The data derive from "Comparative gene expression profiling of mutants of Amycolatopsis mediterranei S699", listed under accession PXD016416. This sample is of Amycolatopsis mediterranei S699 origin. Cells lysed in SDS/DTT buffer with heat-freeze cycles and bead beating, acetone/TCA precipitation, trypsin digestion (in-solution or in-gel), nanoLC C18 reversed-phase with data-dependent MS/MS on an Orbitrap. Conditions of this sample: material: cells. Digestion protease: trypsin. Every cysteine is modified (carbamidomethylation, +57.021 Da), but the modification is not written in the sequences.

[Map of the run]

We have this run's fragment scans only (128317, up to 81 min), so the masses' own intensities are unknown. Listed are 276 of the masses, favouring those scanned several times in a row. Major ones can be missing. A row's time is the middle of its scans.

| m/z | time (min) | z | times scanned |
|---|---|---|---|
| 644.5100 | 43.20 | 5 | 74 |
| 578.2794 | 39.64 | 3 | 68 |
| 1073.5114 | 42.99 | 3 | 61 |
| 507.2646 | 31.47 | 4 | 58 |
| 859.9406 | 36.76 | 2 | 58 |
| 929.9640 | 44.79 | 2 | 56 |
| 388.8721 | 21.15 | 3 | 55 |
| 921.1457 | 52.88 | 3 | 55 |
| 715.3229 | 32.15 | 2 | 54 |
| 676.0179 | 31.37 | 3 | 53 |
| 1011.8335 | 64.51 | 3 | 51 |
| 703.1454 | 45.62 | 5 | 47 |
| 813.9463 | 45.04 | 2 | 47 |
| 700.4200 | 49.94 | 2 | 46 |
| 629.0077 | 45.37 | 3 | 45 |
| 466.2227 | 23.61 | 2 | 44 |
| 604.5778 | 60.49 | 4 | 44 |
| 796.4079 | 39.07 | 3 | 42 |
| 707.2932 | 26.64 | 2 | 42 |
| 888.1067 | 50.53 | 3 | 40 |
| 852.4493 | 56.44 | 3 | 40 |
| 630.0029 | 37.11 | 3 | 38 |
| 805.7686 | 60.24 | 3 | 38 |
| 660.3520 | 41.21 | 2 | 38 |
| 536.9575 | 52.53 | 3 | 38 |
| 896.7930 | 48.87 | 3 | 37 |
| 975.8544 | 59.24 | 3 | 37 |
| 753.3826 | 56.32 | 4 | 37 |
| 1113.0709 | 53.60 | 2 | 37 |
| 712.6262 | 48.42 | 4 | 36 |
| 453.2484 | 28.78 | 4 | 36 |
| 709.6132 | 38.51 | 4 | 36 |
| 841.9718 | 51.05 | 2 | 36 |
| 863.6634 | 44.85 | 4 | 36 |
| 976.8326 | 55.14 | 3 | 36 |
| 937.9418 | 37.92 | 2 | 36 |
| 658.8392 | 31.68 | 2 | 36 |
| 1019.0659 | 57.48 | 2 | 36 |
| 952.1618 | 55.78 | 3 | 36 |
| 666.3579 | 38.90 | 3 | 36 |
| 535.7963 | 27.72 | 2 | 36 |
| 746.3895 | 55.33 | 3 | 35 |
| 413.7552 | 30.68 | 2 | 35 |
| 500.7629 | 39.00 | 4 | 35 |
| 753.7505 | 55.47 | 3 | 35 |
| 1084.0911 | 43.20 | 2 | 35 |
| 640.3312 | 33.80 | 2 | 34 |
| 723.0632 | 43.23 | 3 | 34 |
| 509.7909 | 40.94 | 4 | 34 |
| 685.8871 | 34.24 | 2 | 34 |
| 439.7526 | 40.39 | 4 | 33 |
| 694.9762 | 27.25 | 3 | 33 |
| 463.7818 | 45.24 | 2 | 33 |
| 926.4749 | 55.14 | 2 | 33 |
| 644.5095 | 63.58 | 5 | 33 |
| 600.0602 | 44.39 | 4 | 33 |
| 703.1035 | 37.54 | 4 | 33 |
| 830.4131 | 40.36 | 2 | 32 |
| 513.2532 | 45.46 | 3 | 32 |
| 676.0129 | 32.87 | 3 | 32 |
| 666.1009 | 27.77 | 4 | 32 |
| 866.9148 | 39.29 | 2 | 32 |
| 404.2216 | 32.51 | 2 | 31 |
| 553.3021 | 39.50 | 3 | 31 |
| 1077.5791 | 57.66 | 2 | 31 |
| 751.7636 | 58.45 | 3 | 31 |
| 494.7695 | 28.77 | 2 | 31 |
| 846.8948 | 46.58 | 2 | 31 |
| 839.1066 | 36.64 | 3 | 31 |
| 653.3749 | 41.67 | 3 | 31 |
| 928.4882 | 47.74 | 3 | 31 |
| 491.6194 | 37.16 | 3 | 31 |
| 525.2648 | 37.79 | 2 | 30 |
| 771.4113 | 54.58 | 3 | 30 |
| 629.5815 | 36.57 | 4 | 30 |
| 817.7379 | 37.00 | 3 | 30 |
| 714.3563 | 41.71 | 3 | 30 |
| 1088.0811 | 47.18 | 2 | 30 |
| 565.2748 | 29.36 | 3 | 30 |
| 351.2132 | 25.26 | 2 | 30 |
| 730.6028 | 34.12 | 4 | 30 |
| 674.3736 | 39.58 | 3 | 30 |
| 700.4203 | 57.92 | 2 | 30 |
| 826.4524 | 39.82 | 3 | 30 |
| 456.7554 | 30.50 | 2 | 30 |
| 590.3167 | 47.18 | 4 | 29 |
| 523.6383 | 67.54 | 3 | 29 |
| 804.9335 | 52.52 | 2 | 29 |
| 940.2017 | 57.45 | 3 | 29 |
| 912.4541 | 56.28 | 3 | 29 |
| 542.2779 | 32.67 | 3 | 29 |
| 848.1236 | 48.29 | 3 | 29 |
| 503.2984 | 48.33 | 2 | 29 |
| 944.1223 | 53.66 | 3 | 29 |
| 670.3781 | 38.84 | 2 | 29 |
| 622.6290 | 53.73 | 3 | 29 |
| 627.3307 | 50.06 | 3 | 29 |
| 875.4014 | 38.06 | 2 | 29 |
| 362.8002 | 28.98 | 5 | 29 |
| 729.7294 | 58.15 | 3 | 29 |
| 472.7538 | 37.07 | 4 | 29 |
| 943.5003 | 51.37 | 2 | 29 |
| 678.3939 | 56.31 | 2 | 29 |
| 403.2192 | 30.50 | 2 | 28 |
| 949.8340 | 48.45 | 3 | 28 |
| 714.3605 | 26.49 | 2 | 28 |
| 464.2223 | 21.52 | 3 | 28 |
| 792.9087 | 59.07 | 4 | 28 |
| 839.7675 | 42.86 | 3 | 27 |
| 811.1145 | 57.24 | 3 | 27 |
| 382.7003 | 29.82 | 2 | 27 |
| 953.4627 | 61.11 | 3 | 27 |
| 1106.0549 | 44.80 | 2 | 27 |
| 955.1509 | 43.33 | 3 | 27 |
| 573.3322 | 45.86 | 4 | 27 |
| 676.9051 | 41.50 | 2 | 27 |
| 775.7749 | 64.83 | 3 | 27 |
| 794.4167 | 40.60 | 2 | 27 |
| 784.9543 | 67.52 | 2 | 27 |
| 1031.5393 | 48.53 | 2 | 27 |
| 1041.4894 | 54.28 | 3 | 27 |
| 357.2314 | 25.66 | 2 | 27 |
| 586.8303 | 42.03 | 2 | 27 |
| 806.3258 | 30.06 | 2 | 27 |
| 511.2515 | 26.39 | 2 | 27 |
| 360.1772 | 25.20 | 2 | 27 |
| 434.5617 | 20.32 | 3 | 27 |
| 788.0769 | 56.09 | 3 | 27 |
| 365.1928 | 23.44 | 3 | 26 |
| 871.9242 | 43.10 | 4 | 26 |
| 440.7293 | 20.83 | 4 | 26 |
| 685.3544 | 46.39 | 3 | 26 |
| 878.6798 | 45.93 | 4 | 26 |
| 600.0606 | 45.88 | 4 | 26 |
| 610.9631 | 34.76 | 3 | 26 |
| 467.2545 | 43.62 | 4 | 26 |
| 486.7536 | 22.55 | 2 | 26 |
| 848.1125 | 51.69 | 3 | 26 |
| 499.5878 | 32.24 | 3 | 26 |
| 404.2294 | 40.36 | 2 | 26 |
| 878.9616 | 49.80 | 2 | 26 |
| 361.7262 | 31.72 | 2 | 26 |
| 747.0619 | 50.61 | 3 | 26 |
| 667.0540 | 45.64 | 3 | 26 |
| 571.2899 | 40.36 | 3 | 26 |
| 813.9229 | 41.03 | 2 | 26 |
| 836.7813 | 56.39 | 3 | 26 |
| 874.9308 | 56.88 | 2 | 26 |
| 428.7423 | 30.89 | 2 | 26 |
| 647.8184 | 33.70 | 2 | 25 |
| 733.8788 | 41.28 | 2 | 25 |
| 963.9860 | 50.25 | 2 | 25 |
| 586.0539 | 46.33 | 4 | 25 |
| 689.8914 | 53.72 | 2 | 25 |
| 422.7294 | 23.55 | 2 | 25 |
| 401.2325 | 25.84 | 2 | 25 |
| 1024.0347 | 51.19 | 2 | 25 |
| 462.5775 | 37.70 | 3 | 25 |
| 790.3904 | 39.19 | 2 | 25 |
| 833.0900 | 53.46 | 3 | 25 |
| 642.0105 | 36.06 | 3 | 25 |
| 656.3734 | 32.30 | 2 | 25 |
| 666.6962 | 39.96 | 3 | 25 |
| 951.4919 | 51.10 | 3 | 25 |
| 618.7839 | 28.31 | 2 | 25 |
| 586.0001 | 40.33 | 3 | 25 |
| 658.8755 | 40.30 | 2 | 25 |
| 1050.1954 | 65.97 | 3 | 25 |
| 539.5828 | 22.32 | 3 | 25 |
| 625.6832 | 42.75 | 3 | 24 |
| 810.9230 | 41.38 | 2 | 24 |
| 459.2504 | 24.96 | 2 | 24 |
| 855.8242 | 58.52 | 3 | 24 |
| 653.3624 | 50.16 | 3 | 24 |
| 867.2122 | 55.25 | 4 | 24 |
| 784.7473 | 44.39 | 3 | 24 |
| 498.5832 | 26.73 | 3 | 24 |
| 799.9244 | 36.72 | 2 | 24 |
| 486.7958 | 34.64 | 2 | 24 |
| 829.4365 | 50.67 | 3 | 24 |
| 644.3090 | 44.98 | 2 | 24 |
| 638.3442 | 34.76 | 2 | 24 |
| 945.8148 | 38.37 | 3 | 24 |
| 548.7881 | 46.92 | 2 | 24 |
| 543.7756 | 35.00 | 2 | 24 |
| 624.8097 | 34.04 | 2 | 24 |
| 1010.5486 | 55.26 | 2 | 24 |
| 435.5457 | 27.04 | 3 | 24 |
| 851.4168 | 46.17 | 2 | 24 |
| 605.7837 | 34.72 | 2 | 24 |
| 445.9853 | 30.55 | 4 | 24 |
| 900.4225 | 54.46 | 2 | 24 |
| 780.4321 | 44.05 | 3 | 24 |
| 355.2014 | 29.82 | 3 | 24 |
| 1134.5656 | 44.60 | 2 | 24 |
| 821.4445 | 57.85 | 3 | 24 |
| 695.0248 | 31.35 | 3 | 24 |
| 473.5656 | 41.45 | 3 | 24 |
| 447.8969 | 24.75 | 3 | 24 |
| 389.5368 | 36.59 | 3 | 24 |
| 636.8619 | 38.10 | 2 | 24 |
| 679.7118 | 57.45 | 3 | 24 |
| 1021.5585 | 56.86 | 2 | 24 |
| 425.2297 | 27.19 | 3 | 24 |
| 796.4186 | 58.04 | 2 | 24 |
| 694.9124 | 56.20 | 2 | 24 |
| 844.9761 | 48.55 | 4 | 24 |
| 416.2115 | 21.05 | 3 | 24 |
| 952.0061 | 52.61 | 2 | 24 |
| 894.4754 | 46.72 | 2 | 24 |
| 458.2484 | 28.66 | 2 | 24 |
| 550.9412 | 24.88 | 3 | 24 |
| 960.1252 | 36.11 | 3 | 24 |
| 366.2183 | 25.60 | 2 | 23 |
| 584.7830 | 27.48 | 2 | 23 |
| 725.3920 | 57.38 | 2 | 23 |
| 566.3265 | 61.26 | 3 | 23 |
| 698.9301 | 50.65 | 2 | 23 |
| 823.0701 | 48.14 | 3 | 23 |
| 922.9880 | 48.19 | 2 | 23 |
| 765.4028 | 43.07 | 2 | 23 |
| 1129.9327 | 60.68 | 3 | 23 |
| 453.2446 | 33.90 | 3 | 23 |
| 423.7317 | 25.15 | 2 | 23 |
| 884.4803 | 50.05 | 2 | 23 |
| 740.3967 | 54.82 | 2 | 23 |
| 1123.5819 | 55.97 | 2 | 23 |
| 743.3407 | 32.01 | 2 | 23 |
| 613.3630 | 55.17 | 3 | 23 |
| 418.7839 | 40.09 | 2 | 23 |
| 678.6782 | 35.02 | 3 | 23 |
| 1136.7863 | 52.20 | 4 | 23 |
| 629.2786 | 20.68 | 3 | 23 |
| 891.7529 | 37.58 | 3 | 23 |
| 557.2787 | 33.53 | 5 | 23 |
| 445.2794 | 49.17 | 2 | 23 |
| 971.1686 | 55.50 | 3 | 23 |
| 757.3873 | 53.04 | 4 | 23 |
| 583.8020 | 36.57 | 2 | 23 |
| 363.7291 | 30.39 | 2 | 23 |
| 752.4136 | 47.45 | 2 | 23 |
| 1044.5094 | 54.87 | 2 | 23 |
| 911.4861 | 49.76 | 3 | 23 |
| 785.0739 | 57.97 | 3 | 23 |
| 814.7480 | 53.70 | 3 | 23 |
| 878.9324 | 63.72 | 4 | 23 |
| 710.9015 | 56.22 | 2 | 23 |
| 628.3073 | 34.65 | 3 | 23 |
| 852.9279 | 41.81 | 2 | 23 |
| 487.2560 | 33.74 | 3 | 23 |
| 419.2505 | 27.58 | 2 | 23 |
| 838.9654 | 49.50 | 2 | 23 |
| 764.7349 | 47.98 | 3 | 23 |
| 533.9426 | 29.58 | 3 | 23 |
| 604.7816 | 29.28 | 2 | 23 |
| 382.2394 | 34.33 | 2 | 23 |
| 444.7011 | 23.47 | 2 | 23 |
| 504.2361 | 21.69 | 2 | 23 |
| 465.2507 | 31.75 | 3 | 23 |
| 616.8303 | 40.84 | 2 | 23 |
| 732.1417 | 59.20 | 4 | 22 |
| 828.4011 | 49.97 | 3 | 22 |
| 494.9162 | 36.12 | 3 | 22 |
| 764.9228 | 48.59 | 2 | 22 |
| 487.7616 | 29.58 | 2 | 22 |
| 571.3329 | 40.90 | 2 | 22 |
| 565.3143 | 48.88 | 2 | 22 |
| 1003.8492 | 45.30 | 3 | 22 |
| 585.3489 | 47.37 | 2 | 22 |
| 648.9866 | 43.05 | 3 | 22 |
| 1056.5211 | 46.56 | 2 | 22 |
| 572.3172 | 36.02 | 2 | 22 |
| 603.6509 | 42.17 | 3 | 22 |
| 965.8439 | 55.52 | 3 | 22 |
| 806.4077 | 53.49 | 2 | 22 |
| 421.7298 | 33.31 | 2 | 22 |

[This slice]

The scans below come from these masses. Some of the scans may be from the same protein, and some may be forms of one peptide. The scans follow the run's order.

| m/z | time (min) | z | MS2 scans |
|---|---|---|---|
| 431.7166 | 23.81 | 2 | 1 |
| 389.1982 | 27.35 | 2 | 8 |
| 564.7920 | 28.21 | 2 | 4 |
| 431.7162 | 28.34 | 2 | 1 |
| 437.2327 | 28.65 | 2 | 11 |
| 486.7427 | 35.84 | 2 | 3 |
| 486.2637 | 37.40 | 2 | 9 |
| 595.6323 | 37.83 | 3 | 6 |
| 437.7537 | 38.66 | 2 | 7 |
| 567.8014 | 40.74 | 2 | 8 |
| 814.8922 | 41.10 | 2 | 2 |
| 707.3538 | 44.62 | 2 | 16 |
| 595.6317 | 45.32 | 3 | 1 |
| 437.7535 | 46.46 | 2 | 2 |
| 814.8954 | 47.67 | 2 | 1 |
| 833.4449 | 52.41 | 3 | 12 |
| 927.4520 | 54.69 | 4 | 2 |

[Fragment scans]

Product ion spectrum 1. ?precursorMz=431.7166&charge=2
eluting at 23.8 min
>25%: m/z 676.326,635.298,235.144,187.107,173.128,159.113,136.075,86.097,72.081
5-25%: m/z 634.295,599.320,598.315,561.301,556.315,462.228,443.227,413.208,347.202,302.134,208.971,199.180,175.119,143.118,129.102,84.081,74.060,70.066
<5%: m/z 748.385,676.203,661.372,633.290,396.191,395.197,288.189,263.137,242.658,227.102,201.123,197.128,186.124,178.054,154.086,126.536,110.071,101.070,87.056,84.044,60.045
Peptide call: SVDVDTAR (98%)
Source protein: Aminotransferase (RAM_12395, A0A9R0NUL8)
Labelled peaks: a1 60.045, immonium V 72.081, immonium T 74.060, a2 159.113, y1 175.119, b2 187.107, b3 302.134, y3 347.202, y4 462.228, y5 561.301, y6 676.326

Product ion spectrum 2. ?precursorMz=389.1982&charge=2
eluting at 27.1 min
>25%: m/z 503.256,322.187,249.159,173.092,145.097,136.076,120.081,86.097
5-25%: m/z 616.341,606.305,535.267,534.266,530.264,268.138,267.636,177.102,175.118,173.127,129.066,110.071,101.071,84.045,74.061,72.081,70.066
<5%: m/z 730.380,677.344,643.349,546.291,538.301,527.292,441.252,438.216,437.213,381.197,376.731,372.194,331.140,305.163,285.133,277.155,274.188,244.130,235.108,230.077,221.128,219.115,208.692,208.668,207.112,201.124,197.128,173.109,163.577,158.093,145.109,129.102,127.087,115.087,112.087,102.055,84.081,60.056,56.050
Peptide call: TAAPDFR (99%)
Source protein: Aminotransferase (RAM_12395, A0A9R0NUL8)
Labelled peaks: immonium P 70.066, a1 74.061, immonium R-NH3 112.087, immonium F 120.081, a2 145.097, y1-NH3 158.093, b2 173.092, y1 175.118, b3 244.130, y4^2 267.636, y2-NH3 305.163, y2 322.187, y3 437.213, y4 534.266

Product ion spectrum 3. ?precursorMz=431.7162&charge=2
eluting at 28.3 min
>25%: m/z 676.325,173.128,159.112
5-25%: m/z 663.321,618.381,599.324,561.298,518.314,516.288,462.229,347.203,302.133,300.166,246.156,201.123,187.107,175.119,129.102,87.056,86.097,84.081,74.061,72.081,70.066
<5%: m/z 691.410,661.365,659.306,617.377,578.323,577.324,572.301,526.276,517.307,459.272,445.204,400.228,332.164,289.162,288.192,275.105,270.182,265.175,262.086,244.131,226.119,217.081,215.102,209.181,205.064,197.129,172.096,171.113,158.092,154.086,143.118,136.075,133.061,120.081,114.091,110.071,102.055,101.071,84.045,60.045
The same precursor as scan 1, but 5 min later. Shared peaks include that scan's b2, b3, y1, y3, y4, y5 and y6.
Peptide call: SVDVDTAR (99%)
Source protein: Aminotransferase (RAM_12395, A0A9R0NUL8)
Labelled peaks: a1 60.045, immonium V 72.081, immonium T 74.061, y1-NH3 158.092, a2 159.112, y1 175.119, b2 187.107, internal VD 215.102, internal DT 217.081, y2 246.156, b3 302.133, y3 347.203, y4-NH3 445.204, y4 462.229, y5 561.298, y6 676.325

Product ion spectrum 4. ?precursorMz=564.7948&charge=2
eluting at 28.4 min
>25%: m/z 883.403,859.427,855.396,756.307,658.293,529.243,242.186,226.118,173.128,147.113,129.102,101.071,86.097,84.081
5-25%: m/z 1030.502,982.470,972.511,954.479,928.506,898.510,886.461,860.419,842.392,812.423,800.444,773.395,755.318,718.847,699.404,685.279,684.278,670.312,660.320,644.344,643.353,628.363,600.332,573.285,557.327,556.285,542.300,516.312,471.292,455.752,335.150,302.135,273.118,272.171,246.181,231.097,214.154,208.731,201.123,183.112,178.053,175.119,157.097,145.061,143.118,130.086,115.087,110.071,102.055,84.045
Peptide call: RWADEPQVK (99%)
Source protein: Aminotransferase (RAM_12395, A0A9R0NUL8)
Labelled peaks: immonium E-H2O 84.045, immonium K-NH3 84.081, immonium Q 101.071, immonium E 102.055, y1-H2O 129.102, y1-NH3 130.086, y1 147.113, y2 246.181, y4 471.292, precursor-NH3^2 556.285, y5 600.332, b5 658.293, b7 883.403, a8 954.479, b8 982.470
Probable co-eluting peptide: TVQTAAPLAEK, 2+, precursor 564.82. Ions: b2 201.123, y5 557.327, y6 628.363, y7 699.404, y8 800.444, y9 928.506

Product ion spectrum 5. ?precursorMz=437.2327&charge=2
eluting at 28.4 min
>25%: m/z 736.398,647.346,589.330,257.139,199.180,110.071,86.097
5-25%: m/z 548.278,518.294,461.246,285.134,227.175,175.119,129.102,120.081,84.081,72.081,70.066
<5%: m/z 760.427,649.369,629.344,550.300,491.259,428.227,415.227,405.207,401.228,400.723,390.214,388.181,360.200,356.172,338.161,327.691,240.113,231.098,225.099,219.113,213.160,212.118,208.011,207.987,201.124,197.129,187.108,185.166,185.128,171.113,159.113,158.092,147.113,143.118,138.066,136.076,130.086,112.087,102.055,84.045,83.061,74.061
Peptide call: HFALTER (99%)
Source protein: Aminotransferase (RAM_12395, A0A9R0NUL8)
Labelled peaks: immonium T 74.061, immonium E-H2O 84.045, immonium L/I 86.097, immonium E 102.055, immonium H 110.071, immonium R-NH3 112.087, immonium F 120.081, y1-NH3 158.092, y1 175.119, internal AL 185.128, internal FA 219.113, internal TE 231.098, a2 257.139, b2 285.134, b3-H2O 338.161, b3 356.172, y3-NH3 388.181, y3 405.207, precursor-H2O^2 428.227, y4 518.294, y5 589.330, y6 736.398

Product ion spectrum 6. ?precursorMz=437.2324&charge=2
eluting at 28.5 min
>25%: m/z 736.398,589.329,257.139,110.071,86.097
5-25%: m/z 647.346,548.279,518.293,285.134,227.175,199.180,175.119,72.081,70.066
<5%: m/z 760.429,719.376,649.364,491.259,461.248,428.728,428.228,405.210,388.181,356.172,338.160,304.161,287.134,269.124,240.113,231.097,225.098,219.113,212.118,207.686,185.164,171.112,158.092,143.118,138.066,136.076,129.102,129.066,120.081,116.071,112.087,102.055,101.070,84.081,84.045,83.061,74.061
Same precursor as scan 5 and at about the same time. Recurring here: that scan's b2, b3, y1, y3, y4, y5 and y6.
Peptide call: HFALTER (99%)
Source protein: Aminotransferase (RAM_12395, A0A9R0NUL8)
Labelled peaks: immonium T 74.061, immonium E-H2O 84.045, immonium L/I 86.097, immonium E 102.055, immonium H 110.071, immonium R-NH3 112.087, immonium F 120.081, y1-NH3 158.092, y1 175.119, internal FA 219.113, internal TE 231.097, a2 257.139, b2 285.134, y2-NH3 287.134, y2 304.161, b3-H2O 338.160, b3 356.172, y3-NH3 388.181, y3 405.210, precursor-H2O^2 428.228, precursor-H2O^2 iso1 428.728, y4 518.293, y5 589.329, y6-NH3 719.376, y6 736.398

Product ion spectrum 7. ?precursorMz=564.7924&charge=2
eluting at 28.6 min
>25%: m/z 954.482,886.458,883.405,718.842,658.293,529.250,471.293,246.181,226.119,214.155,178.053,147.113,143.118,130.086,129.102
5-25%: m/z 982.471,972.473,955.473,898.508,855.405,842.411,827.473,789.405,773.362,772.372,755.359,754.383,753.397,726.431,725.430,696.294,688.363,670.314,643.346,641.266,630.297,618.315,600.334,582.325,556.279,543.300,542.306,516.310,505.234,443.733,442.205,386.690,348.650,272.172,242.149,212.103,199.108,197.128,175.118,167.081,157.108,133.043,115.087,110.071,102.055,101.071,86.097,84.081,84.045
The same precursor as scan 4 and at about the same time. Shared peaks include scan 4's b5, b7, b8, y1, y2, y4 and y5.
Peptide call: RWADEPQVK (99%)
Source protein: Aminotransferase (RAM_12395, A0A9R0NUL8)
Labelled peaks: immonium E-H2O 84.045, immonium K-NH3 84.081, immonium Q 101.071, immonium E 102.055, y1-H2O 129.102, y1-NH3 130.086, y1 147.113, internal PQ 226.119, y2 246.181, b7^2 442.205, y4 471.293, b4 529.250, precursor-NH3^2 556.279, y5-H2O 582.325, y5 600.334, a5 630.297, b5-NH3 641.266, b5 658.293, a7 855.405, b7 883.405, a8 954.482, y8 972.473, b8 982.471

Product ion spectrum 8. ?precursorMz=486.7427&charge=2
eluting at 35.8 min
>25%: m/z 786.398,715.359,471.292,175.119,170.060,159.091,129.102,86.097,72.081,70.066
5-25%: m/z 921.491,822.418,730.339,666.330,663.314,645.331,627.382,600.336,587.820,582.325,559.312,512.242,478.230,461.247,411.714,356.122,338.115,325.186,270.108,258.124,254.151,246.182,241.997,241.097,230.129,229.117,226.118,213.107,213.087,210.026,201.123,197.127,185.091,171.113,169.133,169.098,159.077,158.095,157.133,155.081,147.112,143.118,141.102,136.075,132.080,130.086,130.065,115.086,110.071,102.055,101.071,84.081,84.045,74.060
Against scan 7, the neutral mass is about 156.10 Da lighter. Recurring here: that scan's y1, y2, y4 and y5.
Peptide call: WADEPQVK (99%)
Source protein: Aminotransferase (RAM_12395, A0A9R0NUL8)
Labelled peaks: immonium P 70.066, immonium V 72.081, immonium E-H2O 84.045, immonium K-NH3 84.081, immonium Q 101.071, immonium E 102.055, y1-H2O 129.102, y1-NH3 130.086, y1 147.112, immonium W 159.091, a2 230.129, y2 246.182, b2 258.124, internal PQV 325.186, y4 471.292, precursor-NH3^2 478.230, y5-H2O 582.325, y5 600.336, y6 715.359, y7 786.398

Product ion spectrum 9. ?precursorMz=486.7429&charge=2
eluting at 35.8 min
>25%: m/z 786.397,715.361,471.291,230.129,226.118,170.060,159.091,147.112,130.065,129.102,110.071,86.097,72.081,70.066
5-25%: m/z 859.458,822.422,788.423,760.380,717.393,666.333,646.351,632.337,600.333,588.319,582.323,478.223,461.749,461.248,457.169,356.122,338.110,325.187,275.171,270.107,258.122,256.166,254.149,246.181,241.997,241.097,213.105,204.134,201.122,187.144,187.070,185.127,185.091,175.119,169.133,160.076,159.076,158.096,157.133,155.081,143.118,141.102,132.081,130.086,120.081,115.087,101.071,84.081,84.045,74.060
The same precursor as scan 8 and at about the same time. Shared peaks include scan 8's b2, y1, y2, y4, y5, y6 and y7.
Peptide call: WADEPQVK (99%)
Source protein: Aminotransferase (RAM_12395, A0A9R0NUL8)
Labelled peaks: immonium P 70.066, immonium V 72.081, immonium E-H2O 84.045, immonium K-NH3 84.081, immonium Q 101.071, y1-H2O 129.102, y1-NH3 130.086, y1 147.112, immonium W 159.091, a2 230.129, y2 246.181, b2 258.122, internal PQV 325.187, y4 471.291, y5-H2O 582.323, y5 600.333, y6 715.361, y7 786.397

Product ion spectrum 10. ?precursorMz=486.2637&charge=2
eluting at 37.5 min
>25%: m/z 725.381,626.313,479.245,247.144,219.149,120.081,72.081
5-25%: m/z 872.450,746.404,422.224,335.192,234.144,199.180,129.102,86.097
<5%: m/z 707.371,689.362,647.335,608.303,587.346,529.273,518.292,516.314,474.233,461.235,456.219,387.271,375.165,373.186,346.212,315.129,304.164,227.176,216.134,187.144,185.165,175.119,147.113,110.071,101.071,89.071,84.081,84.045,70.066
Peptide call: VFVFGSTSK (99%)
Source protein: Aminotransferase (RAM_12395, A0A9R0NUL8)
Labelled peaks: immonium V 72.081, immonium K-NH3 84.081, immonium F 120.081, y1-H2O 129.102, y1 147.113, y2-H2O 216.134, a2 219.149, y2 234.144, b2 247.144, internal VFG 304.164, y3 335.192, b3 346.212, y4 422.224, y5-H2O 461.235, y5 479.245, y6-H2O 608.303, y6 626.313, y7-H2O 707.371, y7 725.381, y8 872.450

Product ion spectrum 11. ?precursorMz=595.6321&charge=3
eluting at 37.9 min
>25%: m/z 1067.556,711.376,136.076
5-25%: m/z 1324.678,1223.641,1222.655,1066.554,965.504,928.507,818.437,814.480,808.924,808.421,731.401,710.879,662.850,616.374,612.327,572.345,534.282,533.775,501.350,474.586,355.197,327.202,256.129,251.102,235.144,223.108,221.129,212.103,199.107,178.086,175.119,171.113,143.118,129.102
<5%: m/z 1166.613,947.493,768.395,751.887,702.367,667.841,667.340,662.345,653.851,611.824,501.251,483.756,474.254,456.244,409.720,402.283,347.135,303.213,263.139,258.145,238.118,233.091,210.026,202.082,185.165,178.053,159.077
Peptide call: YSNPTGVTFSDDVVKR (99%)
Source protein: Aminotransferase (RAM_12395, A0A9R0NUL8)
Labelled peaks: immonium Y 136.076, internal TG 159.077, internal PT-CO 171.113, y1 175.119, internal PT 199.107, internal SN 202.082, internal NP 212.103, a2 223.108, b2-H2O 233.091, internal PTG-H2O 238.118, b2 251.102, internal PTG 256.129, internal TGV 258.145, y2 303.213, b3-H2O 347.135, internal PTGV 355.197, y3 402.283, y7^2 409.720, internal PTGVT 456.244, y8-H2O^2 474.254, y4 501.350, y9^2 533.775, y11^2 611.824, y5 616.374, y12^2 662.345, y13-NH3^2 702.367, y13^2 710.879, y6 731.401, y7 818.437, y8-H2O 947.493, y8 965.504, y9 1066.554, y9 iso1 1067.556, y11 1222.655

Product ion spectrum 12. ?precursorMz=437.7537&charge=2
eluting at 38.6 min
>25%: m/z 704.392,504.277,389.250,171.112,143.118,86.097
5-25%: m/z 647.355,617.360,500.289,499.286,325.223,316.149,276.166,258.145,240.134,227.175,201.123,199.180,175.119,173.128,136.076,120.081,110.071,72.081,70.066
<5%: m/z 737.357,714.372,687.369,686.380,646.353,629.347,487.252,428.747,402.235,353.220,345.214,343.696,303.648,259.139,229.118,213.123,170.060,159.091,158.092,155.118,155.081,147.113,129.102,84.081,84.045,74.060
Peptide call: GLSLDITR (99%)
Source protein: Aminotransferase (RAM_12395, A0A9R0NUL8)
Labelled peaks: immonium T 74.060, immonium L/I 86.097, a2 143.118, y1-NH3 158.092, b2 171.112, internal LS-CO 173.128, y1 175.119, internal LS 201.123, internal LD 229.118, b3-H2O 240.134, b3 258.145, y2-NH3 259.139, y2 276.166, internal SLD 316.149, y6-H2O^2 343.696, b4-H2O 353.220, y3 389.250, precursor-H2O^2 428.747, y4-NH3 487.252, y4 504.277, y5 617.360, y6-H2O 686.380, y6-NH3 687.369, y6 704.392
Probable co-eluting peptide: LLFPGPTK, 2+, precursor 436.77. Ions: y1 147.113, b2 227.175, y3 345.214, y4 402.235, y5 499.286, y6 646.353

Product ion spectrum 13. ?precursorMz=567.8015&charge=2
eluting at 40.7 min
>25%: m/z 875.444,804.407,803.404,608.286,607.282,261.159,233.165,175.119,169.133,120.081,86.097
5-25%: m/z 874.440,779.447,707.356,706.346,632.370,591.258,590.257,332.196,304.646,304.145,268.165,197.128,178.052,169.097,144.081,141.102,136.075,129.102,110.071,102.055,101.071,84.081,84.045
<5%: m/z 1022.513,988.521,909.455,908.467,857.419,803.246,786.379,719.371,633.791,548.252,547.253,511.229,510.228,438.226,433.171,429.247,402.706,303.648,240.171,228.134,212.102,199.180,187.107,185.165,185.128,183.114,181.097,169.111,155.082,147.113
Peptide call: FLAPVPGYDR (99%)
Source protein: Aminotransferase (RAM_12395, A0A9R0NUL8)
Labelled peaks: immonium L/I 86.097, immonium F 120.081, immonium Y 136.075, internal AP-CO 141.102, internal PG 155.082, internal AP 169.097, internal PV-CO 169.133, y1 175.119, internal LA 185.128, internal PV 197.128, a2 233.165, b2 261.159, internal APV 268.165, y5^2 304.145, b3 332.196, b4 429.247, internal PGYD 433.171, y4 510.228, y5-NH3 590.257, y5 607.282, y6 706.346, y7-NH3 786.379, y7 803.404, y8-NH3 857.419, y8 874.440

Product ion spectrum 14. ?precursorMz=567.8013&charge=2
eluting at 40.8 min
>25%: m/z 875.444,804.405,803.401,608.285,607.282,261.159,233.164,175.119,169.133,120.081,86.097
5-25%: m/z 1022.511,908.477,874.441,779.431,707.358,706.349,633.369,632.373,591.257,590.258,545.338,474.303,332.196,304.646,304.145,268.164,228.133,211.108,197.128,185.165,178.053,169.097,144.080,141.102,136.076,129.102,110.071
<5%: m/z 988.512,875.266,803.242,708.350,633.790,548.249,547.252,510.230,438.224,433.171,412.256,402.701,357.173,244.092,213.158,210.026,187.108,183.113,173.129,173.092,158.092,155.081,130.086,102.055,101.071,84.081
Same precursor as scan 13 and at about the same time. The peaks in common include that scan's b3, y1, y4, y5, y5^2, y6, y7 and y8.
Peptide call: FLAPVPGYDR (99%)
Source protein: Aminotransferase (RAM_12395, A0A9R0NUL8)
Labelled peaks: immonium L/I 86.097, immonium F 120.081, immonium Y 136.076, internal AP-CO 141.102, internal PG 155.081, y1-NH3 158.092, internal AP 169.097, internal PV-CO 169.133, y1 175.119, internal PV 197.128, a2 233.164, b2 261.159, internal APV 268.164, y5^2 304.145, b3 332.196, internal PGYD 433.171, y4 510.230, y5-NH3 590.258, y5 607.282, y6 706.349, y7 803.401, y8 874.441
Probable co-eluting peptide: LNEFSASVLR, 2+, precursor 568.31. Ions: b2 228.133, b3 357.173, y4 474.303, y5 545.338, y6 632.373, y8 908.477

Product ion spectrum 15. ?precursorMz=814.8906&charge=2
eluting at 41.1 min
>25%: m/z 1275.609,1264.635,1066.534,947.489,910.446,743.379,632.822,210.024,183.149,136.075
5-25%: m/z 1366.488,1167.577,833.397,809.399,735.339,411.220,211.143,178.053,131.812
Against scan 11, the neutral mass is about 156.11 Da lighter. Moved by the same mass, divided by the ion's charge: scan 11's y8 to 809.399 (y7 here), y9 to 910.446 (y8 here), y11 to 1066.534 (y10 here), y13^2 to 632.822 (y12^2 here).
Peptide call: YSNPTGVTFSDDVVK (90%)
Source protein: Aminotransferase (RAM_12395, A0A9R0NUL8)
Labelled peaks: immonium Y 136.075, y12^2 632.822, y7 809.399, y8 910.446, y10 1066.534, y11 1167.577, y12 1264.635

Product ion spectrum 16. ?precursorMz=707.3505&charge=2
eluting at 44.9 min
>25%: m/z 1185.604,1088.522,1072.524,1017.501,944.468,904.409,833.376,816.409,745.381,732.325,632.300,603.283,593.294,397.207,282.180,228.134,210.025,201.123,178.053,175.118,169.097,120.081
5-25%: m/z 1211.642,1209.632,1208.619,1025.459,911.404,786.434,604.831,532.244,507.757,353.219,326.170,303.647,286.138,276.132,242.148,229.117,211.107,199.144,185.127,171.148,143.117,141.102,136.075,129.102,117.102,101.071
Peptide call: DLPALATEAGNADR (99%)
Source protein: Aminotransferase (RAM_12395, A0A9R0NUL8)
Labelled peaks: internal PA-CO 141.102, internal PA 169.097, y1 175.118, internal AL 185.127, a2 201.123, b2-H2O 211.107, b2 229.117, internal LPA 282.180, b3 326.170, internal PALA 353.219, b4 397.207, y5 532.244, y12^2 593.294, y6 603.283, y7 732.325, y8 833.376, y9 904.409, y10 1017.501, y11 1088.522

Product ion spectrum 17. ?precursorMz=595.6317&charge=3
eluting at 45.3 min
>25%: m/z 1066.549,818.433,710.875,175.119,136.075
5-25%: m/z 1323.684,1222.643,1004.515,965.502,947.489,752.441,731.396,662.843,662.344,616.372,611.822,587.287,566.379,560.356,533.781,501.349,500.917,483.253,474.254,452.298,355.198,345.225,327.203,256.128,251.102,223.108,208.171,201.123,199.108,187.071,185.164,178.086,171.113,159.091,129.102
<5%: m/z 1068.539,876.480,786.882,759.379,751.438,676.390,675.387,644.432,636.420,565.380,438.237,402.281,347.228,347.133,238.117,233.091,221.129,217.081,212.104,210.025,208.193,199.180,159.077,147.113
The same precursor as scan 11, but 7 min later. Recurring here: that scan's y7, y8, y9, y9^2, y11, y11^2, y12^2 and y13^2.
Peptide call: YSNPTGVTFSDDVVKR (99%)
Source protein: Aminotransferase (RAM_12395, A0A9R0NUL8)
Labelled peaks: immonium Y 136.075, internal TG 159.077, internal PT-CO 171.113, y1 175.119, internal PT 199.108, internal VT 201.123, internal NP 212.104, a2 223.108, b2-H2O 233.091, internal PTG-H2O 238.117, b2 251.102, internal PTG 256.128, b3-H2O 347.133, internal PTGV 355.198, y3 402.281, y8-H2O^2 474.254, y8^2 483.253, y4 501.349, y9^2 533.781, y11^2 611.822, y5 616.372, y12^2 662.344, y12^2 iso1 662.843, y13^2 710.875, y6 731.396, y14-NH3^2 759.379, y7 818.433, y8-H2O 947.489, y8 965.502, y9 1066.549, y11 1222.643, y12 1323.684
Probable co-eluting peptide: RPVVIADADGNDTIAVR, 3+, precursor 594.65. Ions: y3 345.225, b4 452.298, b5 565.380, b6 636.420

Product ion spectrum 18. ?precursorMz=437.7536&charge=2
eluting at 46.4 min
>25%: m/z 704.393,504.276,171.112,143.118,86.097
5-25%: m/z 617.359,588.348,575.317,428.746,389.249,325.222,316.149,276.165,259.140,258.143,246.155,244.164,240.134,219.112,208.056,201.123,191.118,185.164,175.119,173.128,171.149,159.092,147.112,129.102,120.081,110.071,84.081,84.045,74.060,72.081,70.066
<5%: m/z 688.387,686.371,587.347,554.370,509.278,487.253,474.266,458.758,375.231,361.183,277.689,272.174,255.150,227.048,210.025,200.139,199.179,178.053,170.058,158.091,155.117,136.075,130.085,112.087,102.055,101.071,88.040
Same precursor as scan 12, but 8 min later. Recurring here: that scan's b2, b3, y1, y2, y3, y4, y5 and y6.
Peptide call: GLSLDITR (99%)
Source protein: Aminotransferase (RAM_12395, A0A9R0NUL8)
Labelled peaks: immonium T 74.060, immonium L/I 86.097, immonium D 88.040, immonium R-NH3 112.087, a2 143.118, y1-NH3 158.091, b2 171.112, internal LS-CO 173.128, y1 175.119, internal LS 201.123, b3-H2O 240.134, b3 258.143, y2-NH3 259.140, y2 276.165, internal SLD 316.149, y3 389.249, precursor-H2O^2 428.746, y4-NH3 487.253, y4 504.276, y5 617.359, y6 704.393

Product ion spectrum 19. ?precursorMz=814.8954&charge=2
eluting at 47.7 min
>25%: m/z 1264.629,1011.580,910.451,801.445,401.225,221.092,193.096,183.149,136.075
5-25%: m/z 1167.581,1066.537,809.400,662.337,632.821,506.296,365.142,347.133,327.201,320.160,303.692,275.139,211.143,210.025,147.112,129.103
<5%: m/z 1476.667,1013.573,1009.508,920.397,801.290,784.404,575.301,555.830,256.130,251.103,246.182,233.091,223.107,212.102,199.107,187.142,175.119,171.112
The same precursor as scan 15, but 7 min later. The peaks in common include scan 15's y7, y8, y10, y11, y12 and y12^2.
Peptide call: YSNPTGVTFSDDVVK (99%)
Source protein: Aminotransferase (RAM_12395, A0A9R0NUL8)
Labelled peaks: y1-H2O 129.103, immonium Y 136.075, y1 147.112, a2 223.107, b2-H2O 233.091, y2 246.182, b2 251.103, internal PTG 256.130, b3-H2O 347.133, b3 365.142, y5 575.301, y12^2 632.821, y6 662.337, y7 809.400, y8 910.451, y9 1009.508, y10 1066.537, y11 1167.581, y12 1264.629

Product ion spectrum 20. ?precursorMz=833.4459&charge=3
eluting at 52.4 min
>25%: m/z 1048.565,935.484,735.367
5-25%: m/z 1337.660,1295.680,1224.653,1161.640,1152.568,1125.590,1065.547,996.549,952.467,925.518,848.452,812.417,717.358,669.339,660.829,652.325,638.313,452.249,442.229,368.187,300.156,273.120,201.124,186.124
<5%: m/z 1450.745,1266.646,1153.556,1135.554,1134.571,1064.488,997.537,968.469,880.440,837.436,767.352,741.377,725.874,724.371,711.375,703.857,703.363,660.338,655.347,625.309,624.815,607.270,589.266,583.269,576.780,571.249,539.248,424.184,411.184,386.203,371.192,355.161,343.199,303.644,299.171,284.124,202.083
Peptide call: GKPSPEQLDLSNALLSLPGEGTFK (99%)
Source protein: Aminotransferase (RAM_12395, A0A9R0NUL8)
Labelled peaks: b2 186.124, internal LS 201.124, internal SN 202.083, internal SNA 273.120, internal PGE 284.124, internal NAL 299.171, internal PEQ 355.161, y7^2 368.187, internal EQL 371.192, internal LSNA 386.203, internal PSPE 411.184, y4 452.249, internal PSPEQ 539.248, internal PEQLD 583.269, b12-H2O^2 624.815, b12-NH3^2 625.309, y6 638.313, internal PSPEQL 652.325, b13-H2O^2 660.338, b13-NH3^2 660.829, b13^2 669.339, y7-H2O 717.358, b7 724.371, b14^2 725.874, y7 735.367, b8 837.436, y8 848.452, y9 935.484, b9 952.467, y10 1048.565, b10 1065.547, b11-H2O 1134.571, b11-NH3 1135.554, b11 1152.568, y11 1161.640, b12 1266.646, b13 1337.660, b14 1450.745

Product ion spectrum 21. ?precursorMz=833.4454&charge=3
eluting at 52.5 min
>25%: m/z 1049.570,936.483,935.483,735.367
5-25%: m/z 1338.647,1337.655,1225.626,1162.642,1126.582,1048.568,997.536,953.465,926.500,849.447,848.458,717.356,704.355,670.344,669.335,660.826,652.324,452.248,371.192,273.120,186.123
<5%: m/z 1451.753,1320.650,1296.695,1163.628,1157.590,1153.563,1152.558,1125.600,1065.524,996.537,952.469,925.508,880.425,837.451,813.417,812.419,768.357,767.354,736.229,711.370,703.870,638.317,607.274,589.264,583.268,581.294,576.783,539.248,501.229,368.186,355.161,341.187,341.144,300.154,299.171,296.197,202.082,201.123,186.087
The same precursor as scan 20 and at about the same time. Recurring here: scan 20's b13^2, y4, y6, y7, y7^2, y8, y9 and y10.
Peptide call: GKPSPEQLDLSNALLSLPGEGTFK (90%)
Source protein: Aminotransferase (RAM_12395, A0A9R0NUL8)
Labelled peaks: internal NA 186.087, b2 186.123, internal LS 201.123, internal SN 202.082, internal SNA 273.120, internal NAL 299.171, internal PGEG 341.144, internal PEQ 355.161, y7^2 368.186, internal EQL 371.192, y4 452.248, internal PSPEQ 539.248, y5 581.294, internal PEQLD 583.268, internal PGEGTF 589.264, y6 638.317, b13-NH3^2 660.826, b13^2 669.335, y7-H2O 717.356, y7 735.367, b8 837.451, y8 848.458, y9 935.483, y9 iso1 936.483, b9 952.469, y10 1048.568, b13-NH3 1320.650, b13 1337.655, b13 iso1 1338.647

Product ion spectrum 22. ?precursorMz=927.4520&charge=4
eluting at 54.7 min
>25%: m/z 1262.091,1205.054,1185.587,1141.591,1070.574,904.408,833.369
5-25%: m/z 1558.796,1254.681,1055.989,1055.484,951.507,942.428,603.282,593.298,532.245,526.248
Against scan 16, this peptide measures about 2293.09 Da heavier. Recurring here: that scan's y5, y6, y8, y9 and y12^2.
Peptide call: IFWDNAYAVHHLTDAEPELADLPALATEAGNADR (60%)
Source protein: Aminotransferase (RAM_12395, A0A9R0NUL8), if the peptide is right
Labelled peaks: internal PELAD 526.248, y5 532.245, y12^2 593.298, y6 603.282, y8 833.369, y9 904.408, b16^2 942.428, b18^2 1055.484, b18^2 iso1 1055.989, y12 1185.587, b21^2 1205.054

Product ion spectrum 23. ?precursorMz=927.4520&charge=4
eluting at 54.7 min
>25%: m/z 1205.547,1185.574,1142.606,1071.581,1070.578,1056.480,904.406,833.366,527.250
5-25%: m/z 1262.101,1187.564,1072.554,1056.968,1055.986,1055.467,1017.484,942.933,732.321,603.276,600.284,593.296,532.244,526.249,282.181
Against scan 16, the neutral mass is about 2293.09 Da heavier. Shared peaks include scan 16's y5, y6, y7, y8, y9, y10 and y12^2.
Peptide call: IFWDNAYAVHHLTDAEPELADLPALATEAGNADR (60%)
Source protein: Aminotransferase (RAM_12395, A0A9R0NUL8), if the peptide is right
Labelled peaks: internal LPA 282.181, internal PELAD 526.249, y5 532.244, y12^2 593.296, b10-H2O^2 600.284, y6 603.276, y7 732.321, y8 833.366, y9 904.406, y10 1017.484, b18^2 1055.467, y12 1185.574

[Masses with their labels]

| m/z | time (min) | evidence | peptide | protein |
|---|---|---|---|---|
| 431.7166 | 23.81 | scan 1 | SVDVDTAR | Aminotransferase (A0A9R0NUL8) |
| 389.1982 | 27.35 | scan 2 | TAAPDFR | Aminotransferase (A0A9R0NUL8) |
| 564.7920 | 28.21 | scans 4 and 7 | RWADEPQVK | Aminotransferase (A0A9R0NUL8) |
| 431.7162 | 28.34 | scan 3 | SVDVDTAR | Aminotransferase (A0A9R0NUL8) |
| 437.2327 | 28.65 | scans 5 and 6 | HFALTER | Aminotransferase (A0A9R0NUL8) |
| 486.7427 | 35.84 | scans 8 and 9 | WADEPQVK | Aminotransferase (A0A9R0NUL8) |
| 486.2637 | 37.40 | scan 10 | VFVFGSTSK | Aminotransferase (A0A9R0NUL8) |
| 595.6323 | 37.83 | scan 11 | YSNPTGVTFSDDVVKR | Aminotransferase (A0A9R0NUL8) |
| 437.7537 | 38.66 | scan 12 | GLSLDITR | Aminotransferase (A0A9R0NUL8) |
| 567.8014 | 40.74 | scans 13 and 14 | FLAPVPGYDR | Aminotransferase (A0A9R0NUL8) |
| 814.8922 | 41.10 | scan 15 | YSNPTGVTFSDDVVK | Aminotransferase (A0A9R0NUL8) |
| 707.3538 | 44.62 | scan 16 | DLPALATEAGNADR | Aminotransferase (A0A9R0NUL8) |
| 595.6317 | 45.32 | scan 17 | YSNPTGVTFSDDVVKR | Aminotransferase (A0A9R0NUL8) |
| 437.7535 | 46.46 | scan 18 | GLSLDITR | Aminotransferase (A0A9R0NUL8) |
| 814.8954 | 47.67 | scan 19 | YSNPTGVTFSDDVVK | Aminotransferase (A0A9R0NUL8) |
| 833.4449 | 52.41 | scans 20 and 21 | GKPSPEQLDLSNALLSLPGEGTFK | Aminotransferase (A0A9R0NUL8) |
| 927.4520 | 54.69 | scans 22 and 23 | IFWDNAYAVHHLTDAEPELADLPALATEAGNADR (uncertain) | Aminotransferase (A0A9R0NUL8), if the peptide is right |

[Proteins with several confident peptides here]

- Scans 1, 2, 3, 4, 5, 6, 7, 8, 9, 10, 11, 12, 13, 14, 15, 16, 17, 18, 19, 20 and 21: 12 peptides of Aminotransferase (RAM_12395, A0A9R0NUL8). These scans cover residues 5-12, 22-53, 116-141, 180-195, 201-207 and 228-250 of its 413 residues. Scans 22 and 23 may belong here too.